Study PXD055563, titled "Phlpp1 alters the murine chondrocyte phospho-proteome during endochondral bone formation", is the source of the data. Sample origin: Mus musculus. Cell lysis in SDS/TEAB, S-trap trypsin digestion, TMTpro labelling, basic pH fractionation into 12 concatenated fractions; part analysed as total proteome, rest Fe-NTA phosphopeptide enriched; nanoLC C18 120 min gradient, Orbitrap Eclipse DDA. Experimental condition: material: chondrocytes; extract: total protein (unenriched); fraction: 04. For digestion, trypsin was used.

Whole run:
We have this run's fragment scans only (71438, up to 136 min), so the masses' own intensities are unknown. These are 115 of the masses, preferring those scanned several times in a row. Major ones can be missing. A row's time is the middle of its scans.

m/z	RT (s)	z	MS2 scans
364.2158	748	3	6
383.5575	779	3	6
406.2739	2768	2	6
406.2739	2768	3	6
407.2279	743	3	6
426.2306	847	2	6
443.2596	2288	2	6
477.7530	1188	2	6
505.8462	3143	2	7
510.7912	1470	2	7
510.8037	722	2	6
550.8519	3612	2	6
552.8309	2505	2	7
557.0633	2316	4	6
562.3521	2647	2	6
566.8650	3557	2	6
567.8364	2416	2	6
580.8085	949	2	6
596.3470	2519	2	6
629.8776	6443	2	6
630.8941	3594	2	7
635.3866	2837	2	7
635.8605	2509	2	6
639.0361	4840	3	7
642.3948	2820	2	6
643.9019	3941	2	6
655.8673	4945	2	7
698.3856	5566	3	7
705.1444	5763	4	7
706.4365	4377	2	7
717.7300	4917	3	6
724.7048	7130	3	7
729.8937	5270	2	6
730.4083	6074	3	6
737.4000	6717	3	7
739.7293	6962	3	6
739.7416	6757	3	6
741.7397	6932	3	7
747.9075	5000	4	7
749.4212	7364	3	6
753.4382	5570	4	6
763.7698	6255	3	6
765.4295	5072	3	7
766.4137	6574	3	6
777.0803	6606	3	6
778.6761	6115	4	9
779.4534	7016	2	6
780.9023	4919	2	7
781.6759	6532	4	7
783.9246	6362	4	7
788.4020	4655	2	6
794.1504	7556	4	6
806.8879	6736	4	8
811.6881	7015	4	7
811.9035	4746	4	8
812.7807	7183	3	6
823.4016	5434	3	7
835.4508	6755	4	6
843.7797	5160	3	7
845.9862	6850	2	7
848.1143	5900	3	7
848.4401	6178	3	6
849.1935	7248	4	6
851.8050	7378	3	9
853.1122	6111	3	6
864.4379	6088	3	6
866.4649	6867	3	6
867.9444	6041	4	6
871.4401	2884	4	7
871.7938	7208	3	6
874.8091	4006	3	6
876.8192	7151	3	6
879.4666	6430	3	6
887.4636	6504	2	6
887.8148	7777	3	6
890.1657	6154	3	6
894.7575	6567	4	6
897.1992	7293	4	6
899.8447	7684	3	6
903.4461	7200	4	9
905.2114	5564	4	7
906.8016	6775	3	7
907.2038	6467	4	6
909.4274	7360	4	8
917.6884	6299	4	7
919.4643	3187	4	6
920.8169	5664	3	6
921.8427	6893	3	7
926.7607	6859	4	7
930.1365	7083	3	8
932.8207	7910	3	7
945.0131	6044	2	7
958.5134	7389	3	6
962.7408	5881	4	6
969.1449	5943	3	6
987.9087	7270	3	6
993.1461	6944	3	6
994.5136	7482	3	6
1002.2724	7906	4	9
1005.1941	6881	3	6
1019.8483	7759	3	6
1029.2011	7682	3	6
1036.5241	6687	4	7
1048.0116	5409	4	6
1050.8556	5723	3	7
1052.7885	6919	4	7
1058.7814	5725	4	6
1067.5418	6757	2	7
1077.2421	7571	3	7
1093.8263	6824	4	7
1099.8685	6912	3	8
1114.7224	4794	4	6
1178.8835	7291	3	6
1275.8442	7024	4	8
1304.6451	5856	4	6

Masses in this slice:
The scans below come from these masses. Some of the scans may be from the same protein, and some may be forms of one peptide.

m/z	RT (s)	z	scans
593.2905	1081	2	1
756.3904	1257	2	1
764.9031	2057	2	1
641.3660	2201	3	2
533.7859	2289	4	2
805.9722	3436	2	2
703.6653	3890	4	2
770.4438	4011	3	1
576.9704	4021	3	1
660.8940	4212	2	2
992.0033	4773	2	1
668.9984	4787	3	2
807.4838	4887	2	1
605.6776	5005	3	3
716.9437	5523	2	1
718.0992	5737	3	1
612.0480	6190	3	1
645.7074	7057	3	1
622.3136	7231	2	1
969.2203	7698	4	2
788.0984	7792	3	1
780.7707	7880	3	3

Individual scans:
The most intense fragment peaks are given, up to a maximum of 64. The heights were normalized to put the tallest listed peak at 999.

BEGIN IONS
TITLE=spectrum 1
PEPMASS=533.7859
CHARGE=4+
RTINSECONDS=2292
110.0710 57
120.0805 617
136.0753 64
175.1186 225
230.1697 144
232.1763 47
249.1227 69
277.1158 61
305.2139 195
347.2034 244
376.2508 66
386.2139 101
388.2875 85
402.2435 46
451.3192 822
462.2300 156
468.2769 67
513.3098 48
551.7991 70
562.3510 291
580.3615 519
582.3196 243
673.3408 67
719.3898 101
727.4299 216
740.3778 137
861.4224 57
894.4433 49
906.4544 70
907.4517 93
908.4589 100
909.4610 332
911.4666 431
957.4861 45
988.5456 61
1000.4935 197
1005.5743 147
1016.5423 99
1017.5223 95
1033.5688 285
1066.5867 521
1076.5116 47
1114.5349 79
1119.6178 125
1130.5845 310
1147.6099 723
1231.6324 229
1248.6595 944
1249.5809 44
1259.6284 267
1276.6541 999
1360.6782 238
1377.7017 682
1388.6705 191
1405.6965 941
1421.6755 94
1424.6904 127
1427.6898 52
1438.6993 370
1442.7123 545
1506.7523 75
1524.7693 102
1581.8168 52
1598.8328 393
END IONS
Leading candidate: [TMTpro]-RRGETENEEFEK[TMTpro]
Confidence: secure
Other contenders: none close
From: Caldesmon 1 (Cald1, E9QA16)
Labelled peaks: 1276.6541 b(8)+, 1248.6595 a(8)+, 1405.6965 b(9)+, 451.3192 y(1)+, 1147.6099 b(7)+, 1377.7017 a(9)+, 120.0805 immonium F, 580.3615 y(2)+, 1130.5845 b(7)-NH3+, 562.3510 y(2)-H2O+, 1033.5688 b(6)+, 1259.6284 b(8)-NH3+, 727.4299 y(3)+, 305.2139 cleaved tag, 1388.6705 b(9)-NH3+, 1005.5743 a(6)+, 1119.6178 a(7)+, 1016.5423 b(6)-NH3+, 249.1227 EF-CO internal, 277.1158 EF internal, 402.2435 b(4)++

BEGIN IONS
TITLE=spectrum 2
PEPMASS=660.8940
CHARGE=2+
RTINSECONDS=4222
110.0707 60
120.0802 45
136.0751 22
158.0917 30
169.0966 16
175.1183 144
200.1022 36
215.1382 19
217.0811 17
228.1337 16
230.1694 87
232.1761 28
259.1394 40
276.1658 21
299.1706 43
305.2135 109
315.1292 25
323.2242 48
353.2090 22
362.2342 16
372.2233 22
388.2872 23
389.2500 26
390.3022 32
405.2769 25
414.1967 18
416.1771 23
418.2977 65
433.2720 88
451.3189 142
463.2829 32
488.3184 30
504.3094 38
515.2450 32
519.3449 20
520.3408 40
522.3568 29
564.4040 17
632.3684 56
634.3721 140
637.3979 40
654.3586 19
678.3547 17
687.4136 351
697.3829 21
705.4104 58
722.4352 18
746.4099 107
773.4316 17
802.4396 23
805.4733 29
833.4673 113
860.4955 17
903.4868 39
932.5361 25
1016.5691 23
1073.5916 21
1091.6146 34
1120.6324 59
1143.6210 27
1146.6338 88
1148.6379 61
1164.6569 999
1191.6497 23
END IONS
Leading candidate: [TMTpro]-LTDAQVLTR
Confidence: secure
Other contenders: none close
From: Replication factor C subunit 2 (Rfc2, Q9WUK4)
Labelled peaks: 687.4136 y(6)+, 175.1183 y(1)+, 634.3721 b(3)+, 833.4673 b(5)+, 305.2135 cleaved tag, 418.2977 b(1)+, 705.4104 b(4)+, 299.1706 AQV internal, 259.1394 y(2)-NH3+, 903.4868 y(8)+, 390.3022 a(1)+, 158.0917 y(1)-NH3+, 488.3184 y(4)+, 805.4733 a(5)+, 389.2500 y(3)+, 315.1292 DAQ internal, 932.5361 b(6)+, 802.4396 y(7)+, 416.1771 TDAQ internal, 372.2233 y(3)-NH3+, 276.1658 y(2)+, 519.3449 b(2)+, 414.1967 DAQV internal

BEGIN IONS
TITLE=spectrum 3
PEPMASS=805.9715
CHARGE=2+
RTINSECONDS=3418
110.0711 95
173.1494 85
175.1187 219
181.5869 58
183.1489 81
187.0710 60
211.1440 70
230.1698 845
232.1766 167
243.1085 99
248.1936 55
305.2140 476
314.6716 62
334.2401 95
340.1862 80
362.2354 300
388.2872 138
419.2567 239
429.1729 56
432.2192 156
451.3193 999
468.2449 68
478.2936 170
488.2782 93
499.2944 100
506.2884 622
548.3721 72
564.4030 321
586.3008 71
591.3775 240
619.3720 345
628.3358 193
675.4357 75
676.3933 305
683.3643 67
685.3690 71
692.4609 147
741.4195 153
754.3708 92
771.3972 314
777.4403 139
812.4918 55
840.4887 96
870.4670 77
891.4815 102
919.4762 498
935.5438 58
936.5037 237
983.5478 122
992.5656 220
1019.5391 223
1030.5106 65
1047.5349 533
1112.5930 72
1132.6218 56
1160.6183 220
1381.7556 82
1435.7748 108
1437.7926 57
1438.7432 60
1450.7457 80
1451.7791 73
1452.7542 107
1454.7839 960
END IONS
Leading candidate: [TMTpro]-GGSLGENQIK[TMTpro]
Confidence: secure
Other contenders: none close
From: Caldesmon 1 (Cald1, E9QA16)
Labelled peaks: 451.3193 y(1)+, 506.2884 b(3)+, 1047.5349 b(8)+, 919.4762 b(7)+, 305.2140 cleaved tag, 619.3720 b(4)+, 564.4030 y(2)+, 676.3933 b(5)+, 362.2354 b(1)+, 591.3775 a(4)+, 419.2567 b(2)+, 1019.5391 a(8)+, 1160.6183 b(9)+, 992.5656 y(6)+, 478.2936 a(3)+, 692.4609 y(3)+, 891.4815 a(7)+, 243.1085 NQ internal, 334.2401 a(1)+, 488.2782 b(3)-H2O+, 675.4357 y(3)-NH3+, 1030.5106 b(8)-NH3+, 187.0710 GE internal, 935.5438 y(5)+, 1132.6218 a(9)+, 429.1729 GENQ internal

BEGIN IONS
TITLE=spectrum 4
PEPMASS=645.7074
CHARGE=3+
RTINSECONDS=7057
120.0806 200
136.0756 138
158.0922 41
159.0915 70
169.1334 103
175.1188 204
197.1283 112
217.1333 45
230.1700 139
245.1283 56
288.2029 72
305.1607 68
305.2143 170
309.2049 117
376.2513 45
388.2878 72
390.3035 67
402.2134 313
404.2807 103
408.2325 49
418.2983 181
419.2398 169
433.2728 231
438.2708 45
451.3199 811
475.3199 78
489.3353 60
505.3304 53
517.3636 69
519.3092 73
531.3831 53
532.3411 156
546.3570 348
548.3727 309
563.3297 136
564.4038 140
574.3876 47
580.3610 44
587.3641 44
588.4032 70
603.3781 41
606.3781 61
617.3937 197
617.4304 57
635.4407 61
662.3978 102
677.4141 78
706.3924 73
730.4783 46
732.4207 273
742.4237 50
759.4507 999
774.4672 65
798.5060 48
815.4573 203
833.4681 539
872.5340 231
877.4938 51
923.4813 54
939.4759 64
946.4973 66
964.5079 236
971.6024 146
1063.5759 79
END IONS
Leading candidate: [TMTpro]-QLADTMVLPVIQFR
Confidence: secure
Other contenders: none close
From: DCC-interacting protein 13-beta (Appl2, Q8K3G9)
Labelled peaks: 759.4507 y(6)+, 833.4681 b(5)+, 546.3570 b(2)+, 732.4207 b(4)+, 964.5079 b(6)+, 433.2728 b(1)+, 872.5340 y(7)+, 175.1188 y(1)+, 815.4573 b(5)-H2O+, 120.0806 immonium F, 617.3937 b(3)+, 305.2143 cleaved tag, 971.6024 y(8)+, 563.3297 y(4)+, 197.1283 PV internal, 169.1334 PV-CO internal, 662.3978 y(5)+, 1063.5759 b(7)+, 305.1607 y(2)-NH3+, 946.4973 b(6)-H2O+, 742.4237 y(6)-NH3+, 438.2708 PVIQ internal, 158.0922 y(1)-NH3+

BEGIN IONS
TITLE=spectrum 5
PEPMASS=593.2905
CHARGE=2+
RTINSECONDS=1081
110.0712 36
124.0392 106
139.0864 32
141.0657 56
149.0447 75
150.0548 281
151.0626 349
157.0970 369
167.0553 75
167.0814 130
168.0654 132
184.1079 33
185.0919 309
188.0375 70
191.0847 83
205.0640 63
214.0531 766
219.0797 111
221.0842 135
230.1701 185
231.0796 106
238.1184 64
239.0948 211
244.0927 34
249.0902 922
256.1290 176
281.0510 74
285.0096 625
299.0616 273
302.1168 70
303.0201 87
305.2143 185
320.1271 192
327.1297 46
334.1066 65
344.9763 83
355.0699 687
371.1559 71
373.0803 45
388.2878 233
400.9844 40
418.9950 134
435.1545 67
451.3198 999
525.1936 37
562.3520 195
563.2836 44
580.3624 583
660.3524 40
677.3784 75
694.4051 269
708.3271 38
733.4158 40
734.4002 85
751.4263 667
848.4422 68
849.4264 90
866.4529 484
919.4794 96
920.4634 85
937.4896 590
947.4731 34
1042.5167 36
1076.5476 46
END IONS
Leading candidate: TM[Oxidation]ADGNEK[TMTpro]
Confidence: secure
Other contenders: none close
From: 14-3-3 protein eta (Ywhah, P68510)
Labelled peaks: 451.3198 y(1)+, 249.0902 b(2)+, 751.4263 y(4)+, 937.4896 y(6)+, 580.3624 y(2)+, 866.4529 y(5)+, 185.0919 b(2)-CH4SO+, 694.4051 y(3)+, 562.3520 y(2)-H2O+, 320.1271 b(3)+, 305.2143 cleaved tag, 256.1290 b(3)-CH4SO+, 219.0797 M[Oxidation]A internal, 231.0796 b(2)-H2O+, 919.4794 y(6)-H2O+, 849.4264 y(5)-NH3+, 734.4002 y(4)-NH3+, 920.4634 y(6)-NH3+, 191.0847 M[Oxidation]A-CO internal, 677.3784 y(3)-NH3+, 371.1559 b(4)-CH4SO+, 302.1168 b(3)-H2O+, 848.4422 y(5)-H2O+, 435.1545 b(4)+, 334.1066 M[Oxidation]AD internal, 733.4158 y(4)-H2O+, 244.0927 NE internal

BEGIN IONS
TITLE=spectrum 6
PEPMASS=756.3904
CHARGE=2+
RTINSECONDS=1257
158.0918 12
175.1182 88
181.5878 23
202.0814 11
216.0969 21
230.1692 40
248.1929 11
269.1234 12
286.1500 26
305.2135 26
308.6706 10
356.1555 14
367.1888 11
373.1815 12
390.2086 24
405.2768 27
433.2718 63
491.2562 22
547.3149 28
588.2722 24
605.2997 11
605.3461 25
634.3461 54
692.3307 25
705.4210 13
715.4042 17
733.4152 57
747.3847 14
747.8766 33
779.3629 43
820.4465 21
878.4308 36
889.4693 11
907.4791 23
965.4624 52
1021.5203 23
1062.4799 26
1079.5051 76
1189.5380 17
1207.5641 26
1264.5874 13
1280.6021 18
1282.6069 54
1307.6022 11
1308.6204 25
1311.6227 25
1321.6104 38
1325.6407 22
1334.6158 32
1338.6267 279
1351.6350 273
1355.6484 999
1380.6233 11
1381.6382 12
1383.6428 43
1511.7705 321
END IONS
Leading candidate: [TMTpro]-QNSVSSNTSQR
Confidence: secure
Other contenders: none close
From: Target of Myb1 membrane trafficking protein (Tom1, O88746)
Labelled peaks: 1511.7705 precursor+, 175.1182 y(1)+, 1079.5051 y(10)+, 433.2718 b(1)+, 733.4152 b(4)+, 634.3461 b(3)+, 965.4624 y(9)+, 779.3629 y(7)+, 878.4308 y(8)+, 747.8766 precursor-NH3++, 547.3149 b(2)+, 405.2768 a(1)+, 286.1500 y(2)-NH3+, 305.2135 cleaved tag, 1062.4799 y(10)-NH3+, 692.3307 y(6)+, 588.2722 y(5)-NH3+, 390.2086 y(3)+, 1021.5203 b(7)+, 907.4791 b(6)+, 491.2562 y(4)+, 820.4465 b(5)+, 715.4042 b(4)-H2O+, 747.3847 precursor-H2O++, 705.4210 a(4)+, 158.0918 y(1)-NH3+, 373.1815 y(3)-NH3+, 605.2997 y(5)+, 889.4693 b(6)-H2O+

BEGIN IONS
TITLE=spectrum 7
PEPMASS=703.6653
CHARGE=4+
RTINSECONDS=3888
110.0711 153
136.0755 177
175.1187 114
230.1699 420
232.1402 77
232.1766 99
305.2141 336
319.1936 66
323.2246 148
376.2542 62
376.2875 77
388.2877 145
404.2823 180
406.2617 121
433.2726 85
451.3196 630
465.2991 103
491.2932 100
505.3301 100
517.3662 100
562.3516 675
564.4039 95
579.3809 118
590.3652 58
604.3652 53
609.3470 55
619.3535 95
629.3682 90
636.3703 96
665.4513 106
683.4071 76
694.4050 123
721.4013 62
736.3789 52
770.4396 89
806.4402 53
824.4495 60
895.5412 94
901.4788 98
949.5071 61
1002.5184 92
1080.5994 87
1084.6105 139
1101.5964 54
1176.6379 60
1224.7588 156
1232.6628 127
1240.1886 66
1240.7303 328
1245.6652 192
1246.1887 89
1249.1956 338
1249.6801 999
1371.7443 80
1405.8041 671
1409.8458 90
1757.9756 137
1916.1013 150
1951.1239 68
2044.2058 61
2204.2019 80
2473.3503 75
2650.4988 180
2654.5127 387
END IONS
Leading candidate: no reliable match

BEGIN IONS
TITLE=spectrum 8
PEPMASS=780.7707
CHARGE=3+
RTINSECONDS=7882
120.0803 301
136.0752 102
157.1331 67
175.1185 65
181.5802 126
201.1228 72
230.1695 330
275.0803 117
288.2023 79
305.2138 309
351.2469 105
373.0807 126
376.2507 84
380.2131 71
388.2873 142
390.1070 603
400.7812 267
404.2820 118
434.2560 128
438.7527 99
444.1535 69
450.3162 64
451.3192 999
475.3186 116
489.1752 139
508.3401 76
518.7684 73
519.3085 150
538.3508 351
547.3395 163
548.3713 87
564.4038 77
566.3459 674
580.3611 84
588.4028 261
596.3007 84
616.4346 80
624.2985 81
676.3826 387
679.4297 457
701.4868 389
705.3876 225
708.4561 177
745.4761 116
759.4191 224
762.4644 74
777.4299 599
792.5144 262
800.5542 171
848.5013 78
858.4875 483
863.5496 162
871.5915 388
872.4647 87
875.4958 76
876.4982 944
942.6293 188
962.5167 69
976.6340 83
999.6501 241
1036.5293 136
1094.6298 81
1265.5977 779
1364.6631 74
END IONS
Leading candidate: [TMTpro]-ELETVC[Carbamidomethyl]NDVLALLDK[TMTpro]
Confidence: secure
Other contenders: none close
From: 14-3-3 protein eta (Ywhah, P68510)
Labelled peaks: 451.3192 y(1)+, 876.4982 b(5)+, 1265.5977 b(8)+, 566.3459 y(2)+, 390.1070 C[Carbamidomethyl]ND internal, 777.4299 b(4)+, 858.4875 b(5)-H2O+, 679.4297 y(3)+, 676.3826 b(3)+, 538.3508 y(7)++, 305.2138 cleaved tag, 792.5144 y(4)+, 759.4191 b(4)-H2O+, 547.3395 b(2)+, 863.5496 y(5)+, 489.1752 VC[Carbamidomethyl]ND internal, 1036.5293 b(6)+, 434.2560 b(1)+, 275.0803 C[Carbamidomethyl]N internal, 976.6340 y(6)+, 848.5013 a(5)+, 1364.6631 b(9)+, 201.1228 TV internal

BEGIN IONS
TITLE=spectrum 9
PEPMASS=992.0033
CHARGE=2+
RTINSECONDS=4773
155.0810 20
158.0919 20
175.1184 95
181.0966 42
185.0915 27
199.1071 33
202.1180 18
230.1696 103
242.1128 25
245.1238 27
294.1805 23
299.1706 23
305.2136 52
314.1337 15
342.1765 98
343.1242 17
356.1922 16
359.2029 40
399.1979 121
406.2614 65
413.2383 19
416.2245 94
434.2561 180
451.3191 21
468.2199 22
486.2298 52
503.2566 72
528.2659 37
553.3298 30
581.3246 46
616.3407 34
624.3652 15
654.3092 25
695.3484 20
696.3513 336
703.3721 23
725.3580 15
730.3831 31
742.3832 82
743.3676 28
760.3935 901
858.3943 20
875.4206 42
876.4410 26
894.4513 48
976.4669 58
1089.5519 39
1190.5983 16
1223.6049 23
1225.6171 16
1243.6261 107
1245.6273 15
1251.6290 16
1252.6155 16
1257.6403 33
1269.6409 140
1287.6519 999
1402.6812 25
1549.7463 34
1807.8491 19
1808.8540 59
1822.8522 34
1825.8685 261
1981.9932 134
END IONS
Leading candidate: [TMTpro]-EFDPTITDGSLSGPSR
Confidence: secure
Other contenders: none close
From: Caldesmon 1 (Cald1, E9QA16)
Labelled peaks: 1287.6519 y(13)+, 760.3935 y(8)+, 696.3513 b(3)+, 434.2561 b(1)+, 1269.6409 y(13)-H2O+, 399.1979 y(4)-NH3+, 342.1765 y(3)-NH3+, 175.1184 y(1)+, 416.2245 y(4)+, 742.3832 y(8)-H2O+, 503.2566 y(5)+, 406.2614 a(1)+, 976.4669 y(10)+, 305.2136 cleaved tag, 486.2298 y(5)-NH3+, 894.4513 b(5)+, 581.3246 b(2)+, 181.0966 PT-H2O internal, 875.4206 y(9)+, 359.2029 y(3)+, 1089.5519 y(11)+, 528.2659 PTITD internal, 1549.7463 y(15)+, 616.3407 y(6)+, 199.1071 PT internal, 553.3298 a(2)+, 743.3676 y(8)-NH3+, 185.0915 PS internal, 245.1238 y(2)-NH3+, 876.4410 b(5)-H2O+, 1402.6812 y(14)+, 242.1128 SGP internal, 1223.6049 b(8)+, 703.3721 y(7)+, 158.0919 y(1)-NH3+, 858.3943 y(9)-NH3+, 155.0810 GP internal, 413.2383 PTIT internal, 1190.5983 y(12)+, 314.1337 DPT internal

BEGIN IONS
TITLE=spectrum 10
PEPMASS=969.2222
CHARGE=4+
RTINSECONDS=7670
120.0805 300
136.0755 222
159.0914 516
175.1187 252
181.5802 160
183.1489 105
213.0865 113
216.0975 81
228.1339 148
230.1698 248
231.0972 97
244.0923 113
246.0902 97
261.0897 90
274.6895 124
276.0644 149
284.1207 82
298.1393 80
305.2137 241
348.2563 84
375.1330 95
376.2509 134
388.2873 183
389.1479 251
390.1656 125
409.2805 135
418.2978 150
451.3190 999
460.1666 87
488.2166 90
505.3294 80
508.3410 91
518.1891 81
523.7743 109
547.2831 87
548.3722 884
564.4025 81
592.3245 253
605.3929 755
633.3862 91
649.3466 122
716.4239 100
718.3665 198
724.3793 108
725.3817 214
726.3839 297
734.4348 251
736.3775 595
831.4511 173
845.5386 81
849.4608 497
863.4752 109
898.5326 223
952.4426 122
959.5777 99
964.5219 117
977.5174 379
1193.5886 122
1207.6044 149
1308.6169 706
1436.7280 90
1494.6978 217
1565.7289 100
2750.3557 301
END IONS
Leading candidate: [TMTpro]-ATDGSLQSEDWALNMEIC[Carbamidomethyl]DIINETEEGPK[TMTpro]
Confidence: secure
Other contenders: none close
From: Target of Myb1 membrane trafficking protein (Tom1, O88746)
Labelled peaks: 451.3190 y(1)+, 548.3722 y(2)+, 605.3929 y(3)+, 1308.6169 b(10)+, 736.3775 b(5)+, 159.0914 immonium W, 849.4608 b(6)+, 977.5174 b(7)+, 592.3245 b(3)+, 734.4348 y(4)+, 389.1479 IC[Carbamidomethyl]D internal, 305.2137 cleaved tag, 1494.6978 b(11)+, 718.3665 b(5)-H2O+, 831.4511 b(6)-H2O+, 276.0644 C[Carbamidomethyl]D internal, 1207.6044 y(8)+, 228.1339 LN internal, 376.2509 b(1)+, 274.6895 y(2)++, 1193.5886 b(9)+, 649.3466 b(4)+, 964.5219 y(6)+, 213.0865 ET-H2O internal, 244.0923 NE internal, 863.4752 y(5)+, 1565.7289 b(12)+, 716.4239 y(4)-H2O+, 246.0902 NM internal, 231.0972 ET internal, 375.1330 NME internal, 488.2166 LNME internal, 261.0897 ME internal, 460.1666 QSED internal, 547.2831 y(7)++, 348.2563 a(1)+, 284.1207 EGP internal, 518.1891 SEDW internal, 216.0975 QS internal

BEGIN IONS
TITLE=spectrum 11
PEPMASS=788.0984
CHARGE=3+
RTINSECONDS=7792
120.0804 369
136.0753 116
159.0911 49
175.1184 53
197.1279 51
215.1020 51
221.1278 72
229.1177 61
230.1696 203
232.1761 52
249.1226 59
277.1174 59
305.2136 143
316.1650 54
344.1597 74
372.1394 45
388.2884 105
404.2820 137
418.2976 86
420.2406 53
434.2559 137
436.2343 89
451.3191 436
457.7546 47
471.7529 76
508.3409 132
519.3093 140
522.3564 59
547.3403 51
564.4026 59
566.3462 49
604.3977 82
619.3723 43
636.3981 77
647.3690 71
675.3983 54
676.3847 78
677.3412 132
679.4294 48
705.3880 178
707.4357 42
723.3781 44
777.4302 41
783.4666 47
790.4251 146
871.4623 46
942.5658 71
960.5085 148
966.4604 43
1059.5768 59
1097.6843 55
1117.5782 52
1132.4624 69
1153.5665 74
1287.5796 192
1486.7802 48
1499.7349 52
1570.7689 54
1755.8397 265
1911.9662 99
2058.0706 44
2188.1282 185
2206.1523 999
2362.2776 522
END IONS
Relative to scan 8, the neutral mass is about 21.98 Da heavier. Recurring here: scan 8's b(1)+, b(2)+, b(3)+, b(4)+, y(1)+, y(2)+ and y(3)+. Shifted by that mass: that scan's b(8)+ to 1287.5796.
Leading candidate: [TMTpro]-ELETVC[Carbamidomethyl]NDVLALLDK[TMTpro] plus a sodium ion in place of a proton (+21.982 Da), site not determined
Confidence: probable
Other contenders: none close
From: 14-3-3 protein eta (Ywhah, P68510)
Labelled peaks: 2362.2776 precursor+, 451.3191 y(1)+, 1287.5796 b(8)+, 305.2136 cleaved tag, 434.2559 b(1)+, 1911.9662 b(14)+, 676.3847 b(3)+, 1570.7689 b(11)+, 1499.7349 b(10)+, 547.3403 b(2)+, 566.3462 y(2)+, 679.4294 y(3)+, 1486.7802 y(10)+, 777.4302 b(4)+

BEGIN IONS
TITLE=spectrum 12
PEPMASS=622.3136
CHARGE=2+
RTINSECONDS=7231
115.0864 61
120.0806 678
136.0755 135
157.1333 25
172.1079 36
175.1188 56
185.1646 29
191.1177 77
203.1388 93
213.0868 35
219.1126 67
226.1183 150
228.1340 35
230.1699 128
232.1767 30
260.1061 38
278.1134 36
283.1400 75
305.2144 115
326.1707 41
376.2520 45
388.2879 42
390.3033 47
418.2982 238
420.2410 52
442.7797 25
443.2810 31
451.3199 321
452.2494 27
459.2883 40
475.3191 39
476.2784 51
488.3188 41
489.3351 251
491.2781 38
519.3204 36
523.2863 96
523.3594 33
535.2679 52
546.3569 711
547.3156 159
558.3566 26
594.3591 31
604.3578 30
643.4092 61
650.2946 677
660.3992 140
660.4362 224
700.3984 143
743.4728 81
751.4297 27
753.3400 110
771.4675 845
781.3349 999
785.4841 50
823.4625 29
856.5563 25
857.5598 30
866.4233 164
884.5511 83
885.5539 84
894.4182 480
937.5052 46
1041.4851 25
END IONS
Leading candidate: [TMTpro]-DDDMLFAL
Confidence: secure
Other contenders: none close
From: Target of Myb1 membrane trafficking protein (Tom1, O88746)
Labelled peaks: 781.3349 b(4)+, 120.0806 immonium F, 650.2946 b(3)+, 894.4182 b(5)+, 866.4233 a(5)+, 305.2144 cleaved tag, 753.3400 a(4)+, 203.1388 y(2)+, 535.2679 b(2)+, 420.2410 b(1)+, 1041.4851 b(6)+
Likely co-fragmented peptide: [TMTpro]-GNAIYNLLPDIISR (3+), giving 175.1188 y(1)+, 476.2784 b(2)+, 488.3188 y(4)+, 547.3156 b(3)+, 660.3992 b(4)+, 700.3984 y(6)+, 823.4625 b(5)+, 937.5052 b(6)+

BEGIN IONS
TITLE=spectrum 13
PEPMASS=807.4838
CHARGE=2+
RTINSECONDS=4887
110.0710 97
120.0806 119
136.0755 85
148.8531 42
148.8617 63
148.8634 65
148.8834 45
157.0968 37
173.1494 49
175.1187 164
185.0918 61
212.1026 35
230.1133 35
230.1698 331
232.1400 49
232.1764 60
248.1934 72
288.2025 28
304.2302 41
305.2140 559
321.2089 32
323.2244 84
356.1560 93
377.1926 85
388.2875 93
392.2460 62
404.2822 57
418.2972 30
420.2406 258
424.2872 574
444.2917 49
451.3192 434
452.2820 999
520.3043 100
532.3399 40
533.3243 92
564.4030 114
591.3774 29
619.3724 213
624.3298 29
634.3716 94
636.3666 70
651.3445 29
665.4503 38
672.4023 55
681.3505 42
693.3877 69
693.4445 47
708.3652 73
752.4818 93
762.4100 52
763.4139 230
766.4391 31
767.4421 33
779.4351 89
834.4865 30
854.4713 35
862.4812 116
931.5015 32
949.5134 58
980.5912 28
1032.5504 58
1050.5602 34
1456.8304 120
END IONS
Leading candidate: [TMTpro]-DLTEVSTLK[TMTpro]
Confidence: secure
Other contenders: none close
From: DCC-interacting protein 13-beta (Appl2, Q8K3G9)
Labelled peaks: 305.2140 cleaved tag, 451.3192 y(1)+, 420.2406 b(1)+, 763.4139 b(4)+, 862.4812 b(5)+, 564.4030 y(2)+, 634.3716 b(3)+, 752.4818 y(4)+, 533.3243 b(2)+, 392.2460 a(1)+, 949.5134 b(6)+, 1032.5504 b(7)-H2O+, 665.4503 y(3)+, 1050.5602 b(7)+, 931.5015 b(6)-H2O+, 834.4865 a(5)+, 980.5912 y(6)+

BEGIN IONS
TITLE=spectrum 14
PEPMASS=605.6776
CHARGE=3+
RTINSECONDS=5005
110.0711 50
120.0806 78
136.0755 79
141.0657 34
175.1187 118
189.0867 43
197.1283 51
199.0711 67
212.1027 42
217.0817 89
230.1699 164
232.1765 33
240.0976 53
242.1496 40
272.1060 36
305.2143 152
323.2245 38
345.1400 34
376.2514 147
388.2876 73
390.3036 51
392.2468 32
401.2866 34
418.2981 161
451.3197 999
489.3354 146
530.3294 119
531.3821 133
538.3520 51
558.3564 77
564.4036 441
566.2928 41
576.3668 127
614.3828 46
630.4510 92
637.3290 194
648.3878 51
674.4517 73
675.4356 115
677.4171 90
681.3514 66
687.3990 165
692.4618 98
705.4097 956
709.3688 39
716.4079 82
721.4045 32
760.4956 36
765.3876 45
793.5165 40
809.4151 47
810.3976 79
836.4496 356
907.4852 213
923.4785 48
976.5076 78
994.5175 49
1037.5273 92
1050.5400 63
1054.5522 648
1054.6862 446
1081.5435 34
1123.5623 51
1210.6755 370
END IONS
Leading candidate: [TMTpro]-ALSEMASEQLK[TMTpro]
Confidence: secure
Other contenders: none close
From: mRNA export factor GLE1 (Gle1, Q8R322)
Labelled peaks: 451.3197 y(1)+, 705.4097 b(4)+, 564.4036 y(2)+, 836.4496 b(5)+, 907.4852 b(6)+, 687.3990 b(4)-H2O+, 305.2143 cleaved tag, 376.2514 b(1)+, 489.3354 b(2)+, 576.3668 b(3)+, 675.4356 y(3)-NH3+, 692.4618 y(3)+, 677.4171 a(4)+, 217.0817 SE internal, 976.5076 b(7)-H2O+, 558.3564 b(3)-H2O+, 674.4517 y(3)-H2O+, 199.0711 SE-H2O internal, 1123.5623 b(8)+, 994.5175 b(7)+, 189.0867 SE-CO internal, 242.1496 QL internal, 345.1400 SEQ internal

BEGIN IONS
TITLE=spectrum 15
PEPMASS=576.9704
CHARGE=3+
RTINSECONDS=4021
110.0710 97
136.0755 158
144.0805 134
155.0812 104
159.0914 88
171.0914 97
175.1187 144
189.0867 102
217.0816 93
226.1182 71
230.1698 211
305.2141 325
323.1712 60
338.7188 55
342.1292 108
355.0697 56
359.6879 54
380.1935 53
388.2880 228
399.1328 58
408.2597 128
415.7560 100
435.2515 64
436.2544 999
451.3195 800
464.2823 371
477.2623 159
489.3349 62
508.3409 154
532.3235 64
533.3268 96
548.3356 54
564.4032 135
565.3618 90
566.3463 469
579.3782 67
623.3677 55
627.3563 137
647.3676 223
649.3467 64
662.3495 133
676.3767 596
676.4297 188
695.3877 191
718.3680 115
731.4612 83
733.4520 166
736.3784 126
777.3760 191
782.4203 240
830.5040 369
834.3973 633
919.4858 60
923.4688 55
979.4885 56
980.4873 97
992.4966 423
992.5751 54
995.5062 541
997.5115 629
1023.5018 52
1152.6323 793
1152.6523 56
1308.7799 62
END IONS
Leading candidate: [TMTpro]-MPEDGLSEDK[TMTpro]
Confidence: secure
Other contenders: none close
From: Caldesmon 1 (Cald1, E9QA16)
Labelled peaks: 436.2544 b(1)+, 451.3195 y(1)+, 834.3973 b(5)+, 566.3463 y(2)+, 305.2141 cleaved tag, 782.4203 y(4)+, 777.3760 b(4)+, 695.3877 y(3)+, 662.3495 b(3)+, 408.2597 a(1)+, 342.1292 PED internal, 548.3356 y(2)-H2O+

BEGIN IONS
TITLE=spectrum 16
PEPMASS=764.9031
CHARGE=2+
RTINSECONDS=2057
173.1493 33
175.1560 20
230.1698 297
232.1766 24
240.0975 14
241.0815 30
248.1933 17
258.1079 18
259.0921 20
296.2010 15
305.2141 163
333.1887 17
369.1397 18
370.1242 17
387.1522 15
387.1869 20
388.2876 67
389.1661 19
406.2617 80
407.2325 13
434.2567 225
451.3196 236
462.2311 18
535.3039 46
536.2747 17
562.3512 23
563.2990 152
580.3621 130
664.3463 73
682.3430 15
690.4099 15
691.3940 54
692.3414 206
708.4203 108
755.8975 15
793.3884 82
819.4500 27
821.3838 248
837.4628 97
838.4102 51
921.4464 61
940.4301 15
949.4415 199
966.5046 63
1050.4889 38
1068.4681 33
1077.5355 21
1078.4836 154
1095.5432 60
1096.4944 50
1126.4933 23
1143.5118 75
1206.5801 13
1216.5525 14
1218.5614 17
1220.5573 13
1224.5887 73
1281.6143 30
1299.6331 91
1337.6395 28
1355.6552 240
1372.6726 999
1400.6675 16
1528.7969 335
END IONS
Leading candidate: [TMTpro]-EEEEQEK[TMTpro]
Confidence: secure
Other contenders: none close
From: Caldesmon 1 (Cald1, E9QA16)
Labelled peaks: 1528.7969 precursor+, 821.3838 b(4)+, 451.3196 y(1)+, 434.2567 b(1)+, 692.3414 b(3)+, 949.4415 b(5)+, 305.2141 cleaved tag, 1078.4836 b(6)+, 563.2990 b(2)+, 580.3621 y(2)+, 708.4203 y(3)+, 837.4628 y(4)+, 793.3884 a(4)+, 406.2617 a(1)+, 664.3463 a(3)+, 966.5046 y(5)+, 921.4464 a(5)+, 1095.5432 y(6)+, 691.3940 y(3)-NH3+, 535.3039 a(2)+, 1050.4889 a(6)+, 241.0815 EE-H2O internal, 819.4500 y(4)-H2O+, 562.3512 y(2)-H2O+, 1077.5355 y(6)-H2O+, 259.0921 EE internal, 258.1079 EQ internal, 369.1397 EEQ-H2O internal, 690.4099 y(3)-H2O+, 755.8975 precursor-H2O++, 387.1522 EEQ internal, 240.0975 EQ-H2O internal

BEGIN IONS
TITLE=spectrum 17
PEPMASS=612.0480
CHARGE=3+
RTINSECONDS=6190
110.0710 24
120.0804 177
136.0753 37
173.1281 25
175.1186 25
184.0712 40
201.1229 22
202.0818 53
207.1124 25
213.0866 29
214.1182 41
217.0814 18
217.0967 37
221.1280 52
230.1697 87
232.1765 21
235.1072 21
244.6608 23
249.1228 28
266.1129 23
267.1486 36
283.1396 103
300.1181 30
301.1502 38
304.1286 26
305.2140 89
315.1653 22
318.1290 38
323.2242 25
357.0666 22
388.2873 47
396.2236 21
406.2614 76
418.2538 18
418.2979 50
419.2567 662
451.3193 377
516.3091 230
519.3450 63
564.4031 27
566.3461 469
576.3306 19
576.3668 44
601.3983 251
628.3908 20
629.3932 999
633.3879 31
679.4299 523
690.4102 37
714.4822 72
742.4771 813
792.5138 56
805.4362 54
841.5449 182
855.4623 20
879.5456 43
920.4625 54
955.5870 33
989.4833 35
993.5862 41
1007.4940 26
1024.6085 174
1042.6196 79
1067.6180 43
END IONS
Leading candidate: [TMTpro]-NPLIVNSIIDK[TMTpro]
Confidence: secure
Other contenders: none close
From: Dimethyladenosine transferase (Dimt1, Q9D0D4)
Labelled peaks: 629.3932 b(3)+, 742.4771 b(4)+, 419.2567 b(1)+, 679.4299 y(3)+, 566.3461 y(2)+, 451.3193 y(1)+, 601.3983 a(3)+, 516.3091 b(2)+, 841.5449 b(5)+, 1024.6085 b(7)-H2O+, 283.1396 VNS-H2O internal, 305.2140 cleaved tag, 1042.6196 b(7)+, 714.4822 a(4)+, 792.5138 y(4)+, 202.0818 NS internal, 879.5456 y(5)+, 993.5862 y(6)+, 214.1182 VN internal, 184.0712 NS-H2O internal, 301.1502 VNS internal, 955.5870 b(6)+, 173.1281 SI-CO internal, 201.1229 SI internal, 315.1653 NSI internal

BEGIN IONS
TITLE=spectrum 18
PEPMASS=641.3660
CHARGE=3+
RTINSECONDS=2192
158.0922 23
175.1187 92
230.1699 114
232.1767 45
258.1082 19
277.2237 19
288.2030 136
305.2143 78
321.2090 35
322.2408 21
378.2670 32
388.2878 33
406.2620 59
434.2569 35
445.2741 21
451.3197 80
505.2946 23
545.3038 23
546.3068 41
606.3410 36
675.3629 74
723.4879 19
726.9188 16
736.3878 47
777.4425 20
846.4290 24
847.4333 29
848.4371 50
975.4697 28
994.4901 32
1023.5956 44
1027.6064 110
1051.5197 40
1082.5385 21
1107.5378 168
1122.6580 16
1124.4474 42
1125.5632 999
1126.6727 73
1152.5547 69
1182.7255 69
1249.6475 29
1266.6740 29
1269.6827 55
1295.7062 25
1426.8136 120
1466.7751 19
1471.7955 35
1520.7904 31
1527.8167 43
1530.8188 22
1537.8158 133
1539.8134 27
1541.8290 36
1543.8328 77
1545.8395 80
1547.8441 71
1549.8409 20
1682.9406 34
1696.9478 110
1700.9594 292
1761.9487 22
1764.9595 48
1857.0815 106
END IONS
Leading candidate: [TMTpro]-TM[Oxidation]ADGNEK[TMTpro]K[TMTpro]
Confidence: probable
Other contenders: none close
From: 14-3-3 protein eta (Ywhah, P68510)
Labelled peaks: 451.3197 y(1)+, 305.2143 cleaved tag, 675.3629 b(4)-CH4SO+, 406.2620 b(1)+, 736.3878 b(8)++, 1471.7955 b(8)+, 378.2670 a(1)+, 975.4697 b(7)-CH4SO+, 846.4290 b(6)-CH4SO+

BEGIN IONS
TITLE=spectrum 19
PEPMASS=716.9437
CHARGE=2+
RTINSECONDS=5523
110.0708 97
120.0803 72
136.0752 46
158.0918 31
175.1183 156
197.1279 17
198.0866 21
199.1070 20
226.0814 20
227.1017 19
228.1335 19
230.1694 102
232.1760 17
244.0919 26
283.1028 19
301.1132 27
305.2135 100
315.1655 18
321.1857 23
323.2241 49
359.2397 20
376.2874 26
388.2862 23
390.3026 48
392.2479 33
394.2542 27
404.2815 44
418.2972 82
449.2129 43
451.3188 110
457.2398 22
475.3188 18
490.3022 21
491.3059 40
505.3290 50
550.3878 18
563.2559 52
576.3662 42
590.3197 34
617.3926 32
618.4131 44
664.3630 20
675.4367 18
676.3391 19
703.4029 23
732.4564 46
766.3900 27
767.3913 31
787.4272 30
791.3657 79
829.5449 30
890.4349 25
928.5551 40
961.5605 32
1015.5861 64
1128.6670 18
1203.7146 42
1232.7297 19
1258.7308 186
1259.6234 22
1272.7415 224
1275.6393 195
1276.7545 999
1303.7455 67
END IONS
Leading candidate: [TMTpro]-LSINTQLLAR
Confidence: secure
Other contenders: none close
From: Dimethyladenosine transferase (Dimt1, Q9D0D4)
Labelled peaks: 175.1183 y(1)+, 305.2135 cleaved tag, 418.2972 b(1)+, 1015.5861 y(9)+, 505.3290 b(2)+, 390.3026 a(1)+, 732.4564 b(4)+, 618.4131 b(3)+, 928.5551 y(8)+, 961.5605 b(6)+, 158.0918 y(1)-NH3+, 359.2397 y(3)+

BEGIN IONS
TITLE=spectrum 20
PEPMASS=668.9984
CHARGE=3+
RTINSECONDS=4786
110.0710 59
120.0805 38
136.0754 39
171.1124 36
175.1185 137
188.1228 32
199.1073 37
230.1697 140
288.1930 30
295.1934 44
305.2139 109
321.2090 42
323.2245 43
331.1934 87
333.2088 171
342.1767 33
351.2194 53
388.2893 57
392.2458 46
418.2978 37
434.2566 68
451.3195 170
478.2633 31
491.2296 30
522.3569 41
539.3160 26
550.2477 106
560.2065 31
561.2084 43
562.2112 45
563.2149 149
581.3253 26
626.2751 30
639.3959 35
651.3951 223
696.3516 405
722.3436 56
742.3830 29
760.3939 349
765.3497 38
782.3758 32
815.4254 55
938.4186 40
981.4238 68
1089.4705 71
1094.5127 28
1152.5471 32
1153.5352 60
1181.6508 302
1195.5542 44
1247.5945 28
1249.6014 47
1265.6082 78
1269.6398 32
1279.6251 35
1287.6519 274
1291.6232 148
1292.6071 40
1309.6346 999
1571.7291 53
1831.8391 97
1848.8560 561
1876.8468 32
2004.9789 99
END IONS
Leading candidate: [TMTpro]-EFDPTITDGSLSGPSR with a sodium ion in place of a proton (+21.982 Da); the site is not settled
Confidence: uncertain
Other contenders: none close
From: Caldesmon 1 (Cald1, E9QA16), if the peptide is right
Labelled peaks: 1309.6346 y(13)+, 696.3516 b(3)+, 760.3939 y(8)+, 1291.6232 y(13)-H2O+, 175.1185 y(1)+, 305.2139 cleaved tag, 550.2477 PTITD[Cation:Na] internal, 2004.9789 precursor+, 434.2566 b(1)+, 981.4238 y(10)-NH3+, 1571.7291 y(15)+, 1195.5542 y(12)-NH3+, 1292.6071 y(13)-NH3+, 120.0805 immonium F, 342.1767 y(3)-NH3+, 742.3830 y(8)-H2O+, 1094.5127 y(11)-NH3+, 581.3253 b(2)+

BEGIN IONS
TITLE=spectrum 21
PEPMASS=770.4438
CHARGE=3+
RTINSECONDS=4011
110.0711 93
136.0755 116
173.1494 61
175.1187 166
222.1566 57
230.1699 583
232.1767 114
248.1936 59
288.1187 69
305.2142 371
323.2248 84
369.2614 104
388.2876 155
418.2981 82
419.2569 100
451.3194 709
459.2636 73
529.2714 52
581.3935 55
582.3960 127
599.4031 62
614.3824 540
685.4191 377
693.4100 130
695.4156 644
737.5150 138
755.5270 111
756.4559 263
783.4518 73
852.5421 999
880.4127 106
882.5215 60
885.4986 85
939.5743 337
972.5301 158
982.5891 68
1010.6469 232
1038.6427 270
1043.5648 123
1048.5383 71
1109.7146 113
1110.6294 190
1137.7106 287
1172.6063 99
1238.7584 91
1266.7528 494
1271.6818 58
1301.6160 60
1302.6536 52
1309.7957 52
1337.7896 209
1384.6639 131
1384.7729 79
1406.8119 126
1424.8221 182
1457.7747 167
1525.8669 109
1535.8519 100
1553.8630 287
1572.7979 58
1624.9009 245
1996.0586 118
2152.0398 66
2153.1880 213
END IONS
Leading candidate: [TMTpro]-K[TMTpro]N[Deamidated]SVVEASEAAYK[TMTpro]
Confidence: secure
Other contenders: none close
From: 14-3-3 protein eta (Ywhah, P68510)
Labelled peaks: 852.5421 b(2)+, 451.3194 y(1)+, 614.3824 y(2)+, 1266.7528 b(6)+, 685.4191 y(3)+, 305.2142 cleaved tag, 939.5743 b(3)+, 1553.8630 b(9)+, 1137.7106 b(5)+, 1038.6427 b(4)+, 756.4559 y(4)+, 1624.9009 b(10)+, 1010.6469 a(4)+, 1337.7896 b(7)+, 1424.8221 b(8)+, 1457.7747 y(11)+, 972.5301 y(6)+, 737.5150 b(1)+, 1406.8119 b(8)-H2O+, 1043.5648 y(7)+, 136.0755 immonium Y, 1109.7146 a(5)+, 1525.8669 a(9)+, 369.2614 b(1)++, 1535.8519 b(9)-H2O+, 1172.6063 y(8)+, 1238.7584 a(6)+, 885.4986 y(5)+, 288.1187 EAS internal, 1572.7979 y(12)+, 1271.6818 y(9)+, 1309.7957 a(7)+

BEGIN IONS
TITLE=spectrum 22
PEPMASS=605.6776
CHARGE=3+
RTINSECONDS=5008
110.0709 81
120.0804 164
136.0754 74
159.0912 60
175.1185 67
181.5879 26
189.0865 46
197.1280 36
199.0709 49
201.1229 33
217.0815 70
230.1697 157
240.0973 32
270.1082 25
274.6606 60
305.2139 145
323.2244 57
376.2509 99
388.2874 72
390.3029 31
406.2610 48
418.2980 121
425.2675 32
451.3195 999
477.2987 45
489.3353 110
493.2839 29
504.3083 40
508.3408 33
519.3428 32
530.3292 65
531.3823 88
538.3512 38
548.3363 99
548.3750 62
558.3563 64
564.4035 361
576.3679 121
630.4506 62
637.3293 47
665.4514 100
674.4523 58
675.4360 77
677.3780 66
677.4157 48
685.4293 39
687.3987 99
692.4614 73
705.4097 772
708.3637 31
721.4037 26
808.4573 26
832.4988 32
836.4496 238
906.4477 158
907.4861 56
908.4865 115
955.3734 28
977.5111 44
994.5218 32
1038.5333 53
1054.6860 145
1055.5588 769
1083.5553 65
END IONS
Same precursor as scan 14 and at about the same time. Shared peaks include that scan's b(3)+, b(4)+, b(5)+, b(6)+, b(7)+, y(1)+, y(2)+ and y(3)+.
Leading candidate: [TMTpro]-ALSEMASEQLK[TMTpro]
Confidence: secure
Other contenders: none close
From: mRNA export factor GLE1 (Gle1, Q8R322)
Labelled peaks: 451.3195 y(1)+, 705.4097 b(4)+, 564.4035 y(2)+, 836.4496 b(5)+, 305.2139 cleaved tag, 576.3679 b(3)+, 489.3353 b(2)+, 687.3987 b(4)-H2O+, 376.2509 b(1)+, 675.4360 y(3)-NH3+, 692.4614 y(3)+, 217.0815 SE internal, 558.3563 b(3)-H2O+, 548.3750 a(3)+, 674.4523 y(3)-H2O+, 907.4861 b(6)+, 199.0709 SE-H2O internal, 677.4157 a(4)+, 189.0865 SE-CO internal, 201.1229 LS internal, 994.5218 b(7)+, 808.4573 a(5)+

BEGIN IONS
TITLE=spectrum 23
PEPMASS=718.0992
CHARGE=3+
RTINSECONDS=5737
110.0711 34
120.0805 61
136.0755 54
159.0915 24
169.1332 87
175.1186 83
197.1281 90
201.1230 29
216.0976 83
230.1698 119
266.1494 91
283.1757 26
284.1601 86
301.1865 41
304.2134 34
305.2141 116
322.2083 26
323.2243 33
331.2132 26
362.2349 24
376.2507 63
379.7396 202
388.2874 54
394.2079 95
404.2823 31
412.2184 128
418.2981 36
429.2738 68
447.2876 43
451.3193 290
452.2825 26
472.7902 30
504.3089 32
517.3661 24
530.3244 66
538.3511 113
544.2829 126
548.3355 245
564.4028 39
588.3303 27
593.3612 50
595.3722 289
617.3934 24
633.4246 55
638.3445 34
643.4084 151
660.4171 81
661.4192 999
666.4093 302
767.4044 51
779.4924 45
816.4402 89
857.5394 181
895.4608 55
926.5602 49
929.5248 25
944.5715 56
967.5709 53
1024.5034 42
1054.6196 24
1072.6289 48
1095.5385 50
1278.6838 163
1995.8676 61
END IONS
Leading candidate: [TMTpro]-AATIPVSQISTIAGSK[TMTpro]
Confidence: secure
Other contenders: none close
From: mRNA export factor GLE1 (Gle1, Q8R322)
Labelled peaks: 661.4192 b(4)+, 666.4093 y(4)+, 451.3193 y(1)+, 595.3722 y(3)+, 548.3355 b(3)+, 857.5394 b(6)+, 643.4084 b(4)-H2O+, 412.2184 PVSQ internal, 305.2141 cleaved tag, 538.3511 y(2)+, 266.1494 PVS-H2O internal, 197.1281 PV internal, 169.1332 PV-CO internal, 284.1601 PVS internal, 216.0976 SQ internal, 429.2738 b(2)-H2O+, 530.3244 b(3)-H2O+, 376.2507 b(1)+, 944.5715 b(7)+, 633.4246 a(4)+, 967.5709 y(7)+, 926.5602 b(7)-H2O+, 1072.6289 b(8)+, 779.4924 y(5)+, 447.2876 b(2)+, 201.1230 IS internal, 1054.6196 b(8)-H2O+
Likely co-fragmented peptide: [TMTpro]-GPEEVLQAEQGYLASTR (3+), giving 175.1186 y(1)+, 588.3303 b(3)+, 767.4044 y(7)+, 816.4402 b(5)+, 895.4608 y(8)+, 929.5248 b(6)+, 1024.5034 y(9)+, 1095.5385 y(10)+

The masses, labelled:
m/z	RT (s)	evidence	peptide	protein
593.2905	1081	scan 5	TM[Oxidation]ADGNEK[TMTpro]	Ywhah
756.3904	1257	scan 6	[TMTpro]-QNSVSSNTSQR	Tom1
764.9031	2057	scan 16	[TMTpro]-EEEEQEK[TMTpro]	Cald1
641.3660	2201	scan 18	[TMTpro]-TM[Oxidation]ADGNEK[TMTpro]K[TMTpro]	Ywhah
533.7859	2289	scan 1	[TMTpro]-RRGETENEEFEK[TMTpro]	Cald1
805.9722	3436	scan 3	[TMTpro]-GGSLGENQIK[TMTpro]	Cald1
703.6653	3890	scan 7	unknown	-
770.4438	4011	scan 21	[TMTpro]-K[TMTpro]N[Deamidated]SVVEASEAAYK[TMTpro]	Ywhah
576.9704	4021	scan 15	[TMTpro]-MPEDGLSEDK[TMTpro]	Cald1
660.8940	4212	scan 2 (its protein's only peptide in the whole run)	[TMTpro]-LTDAQVLTR	Rfc2 (rests on one peptide)
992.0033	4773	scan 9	[TMTpro]-EFDPTITDGSLSGPSR	Cald1
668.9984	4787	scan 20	[TMTpro]-EFDPTITDGSLSGPSR with a sodium ion in place of a proton (+21.982 Da); the site is not settled (only a guess)	Cald1, if the peptide is right
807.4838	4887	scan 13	[TMTpro]-DLTEVSTLK[TMTpro]	Appl2
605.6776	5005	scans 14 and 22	[TMTpro]-ALSEMASEQLK[TMTpro]	Gle1
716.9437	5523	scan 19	[TMTpro]-LSINTQLLAR	Dimt1
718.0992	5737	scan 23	[TMTpro]-AATIPVSQISTIAGSK[TMTpro]	Gle1
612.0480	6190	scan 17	[TMTpro]-NPLIVNSIIDK[TMTpro]	Dimt1
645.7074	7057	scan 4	[TMTpro]-QLADTMVLPVIQFR	Appl2
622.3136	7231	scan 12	[TMTpro]-DDDMLFAL	Tom1
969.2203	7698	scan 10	[TMTpro]-ATDGSLQSEDWALNMEIC[Carbamidomethyl]DIINETEEGPK[TMTpro]	Tom1
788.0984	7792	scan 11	[TMTpro]-ELETVC[Carbamidomethyl]NDVLALLDK[TMTpro] and a sodium ion in place of a proton (+21.982 Da), position not fixed by the fragments	Ywhah
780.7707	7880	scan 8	[TMTpro]-ELETVC[Carbamidomethyl]NDVLALLDK[TMTpro]	Ywhah

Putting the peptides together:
- Scans 1, 3, 9, 15 and 16: 5 peptides of Caldesmon 1 (Cald1, E9QA16). These scans cover residues 120-135, 189-195, 198-207, 286-297 and 366-375 of its 536 residues. Scan 20 may belong here too.
- Scans 4 and 13: 2 peptides of DCC-interacting protein 13-beta (Appl2, Q8K3G9). These scans cover residues 106-119 and 122-130 of its 662 residues.
- Scans 5, 8, 11, 18 and 21: 4 peptides of 14-3-3 protein eta (Ywhah, P68510). These scans cover residues 70-78, 92-106 and 143-155 of its 246 residues.
- Scans 6, 10 and 12: 3 peptides of Target of Myb1 membrane trafficking protein (Tom1, O88746). These scans cover residues 20-48, 178-188 and 485-492 of its 492 residues.
- Scans 14, 22 and 23: 2 peptides of mRNA export factor GLE1 (Gle1, Q8R322). These scans cover residues 162-172 and 426-441 of its 699 residues.
- Scans 17 and 19: 2 peptides of Dimethyladenosine transferase (Dimt1, Q9D0D4). These scans cover residues 41-51 and 175-184 of its 313 residues.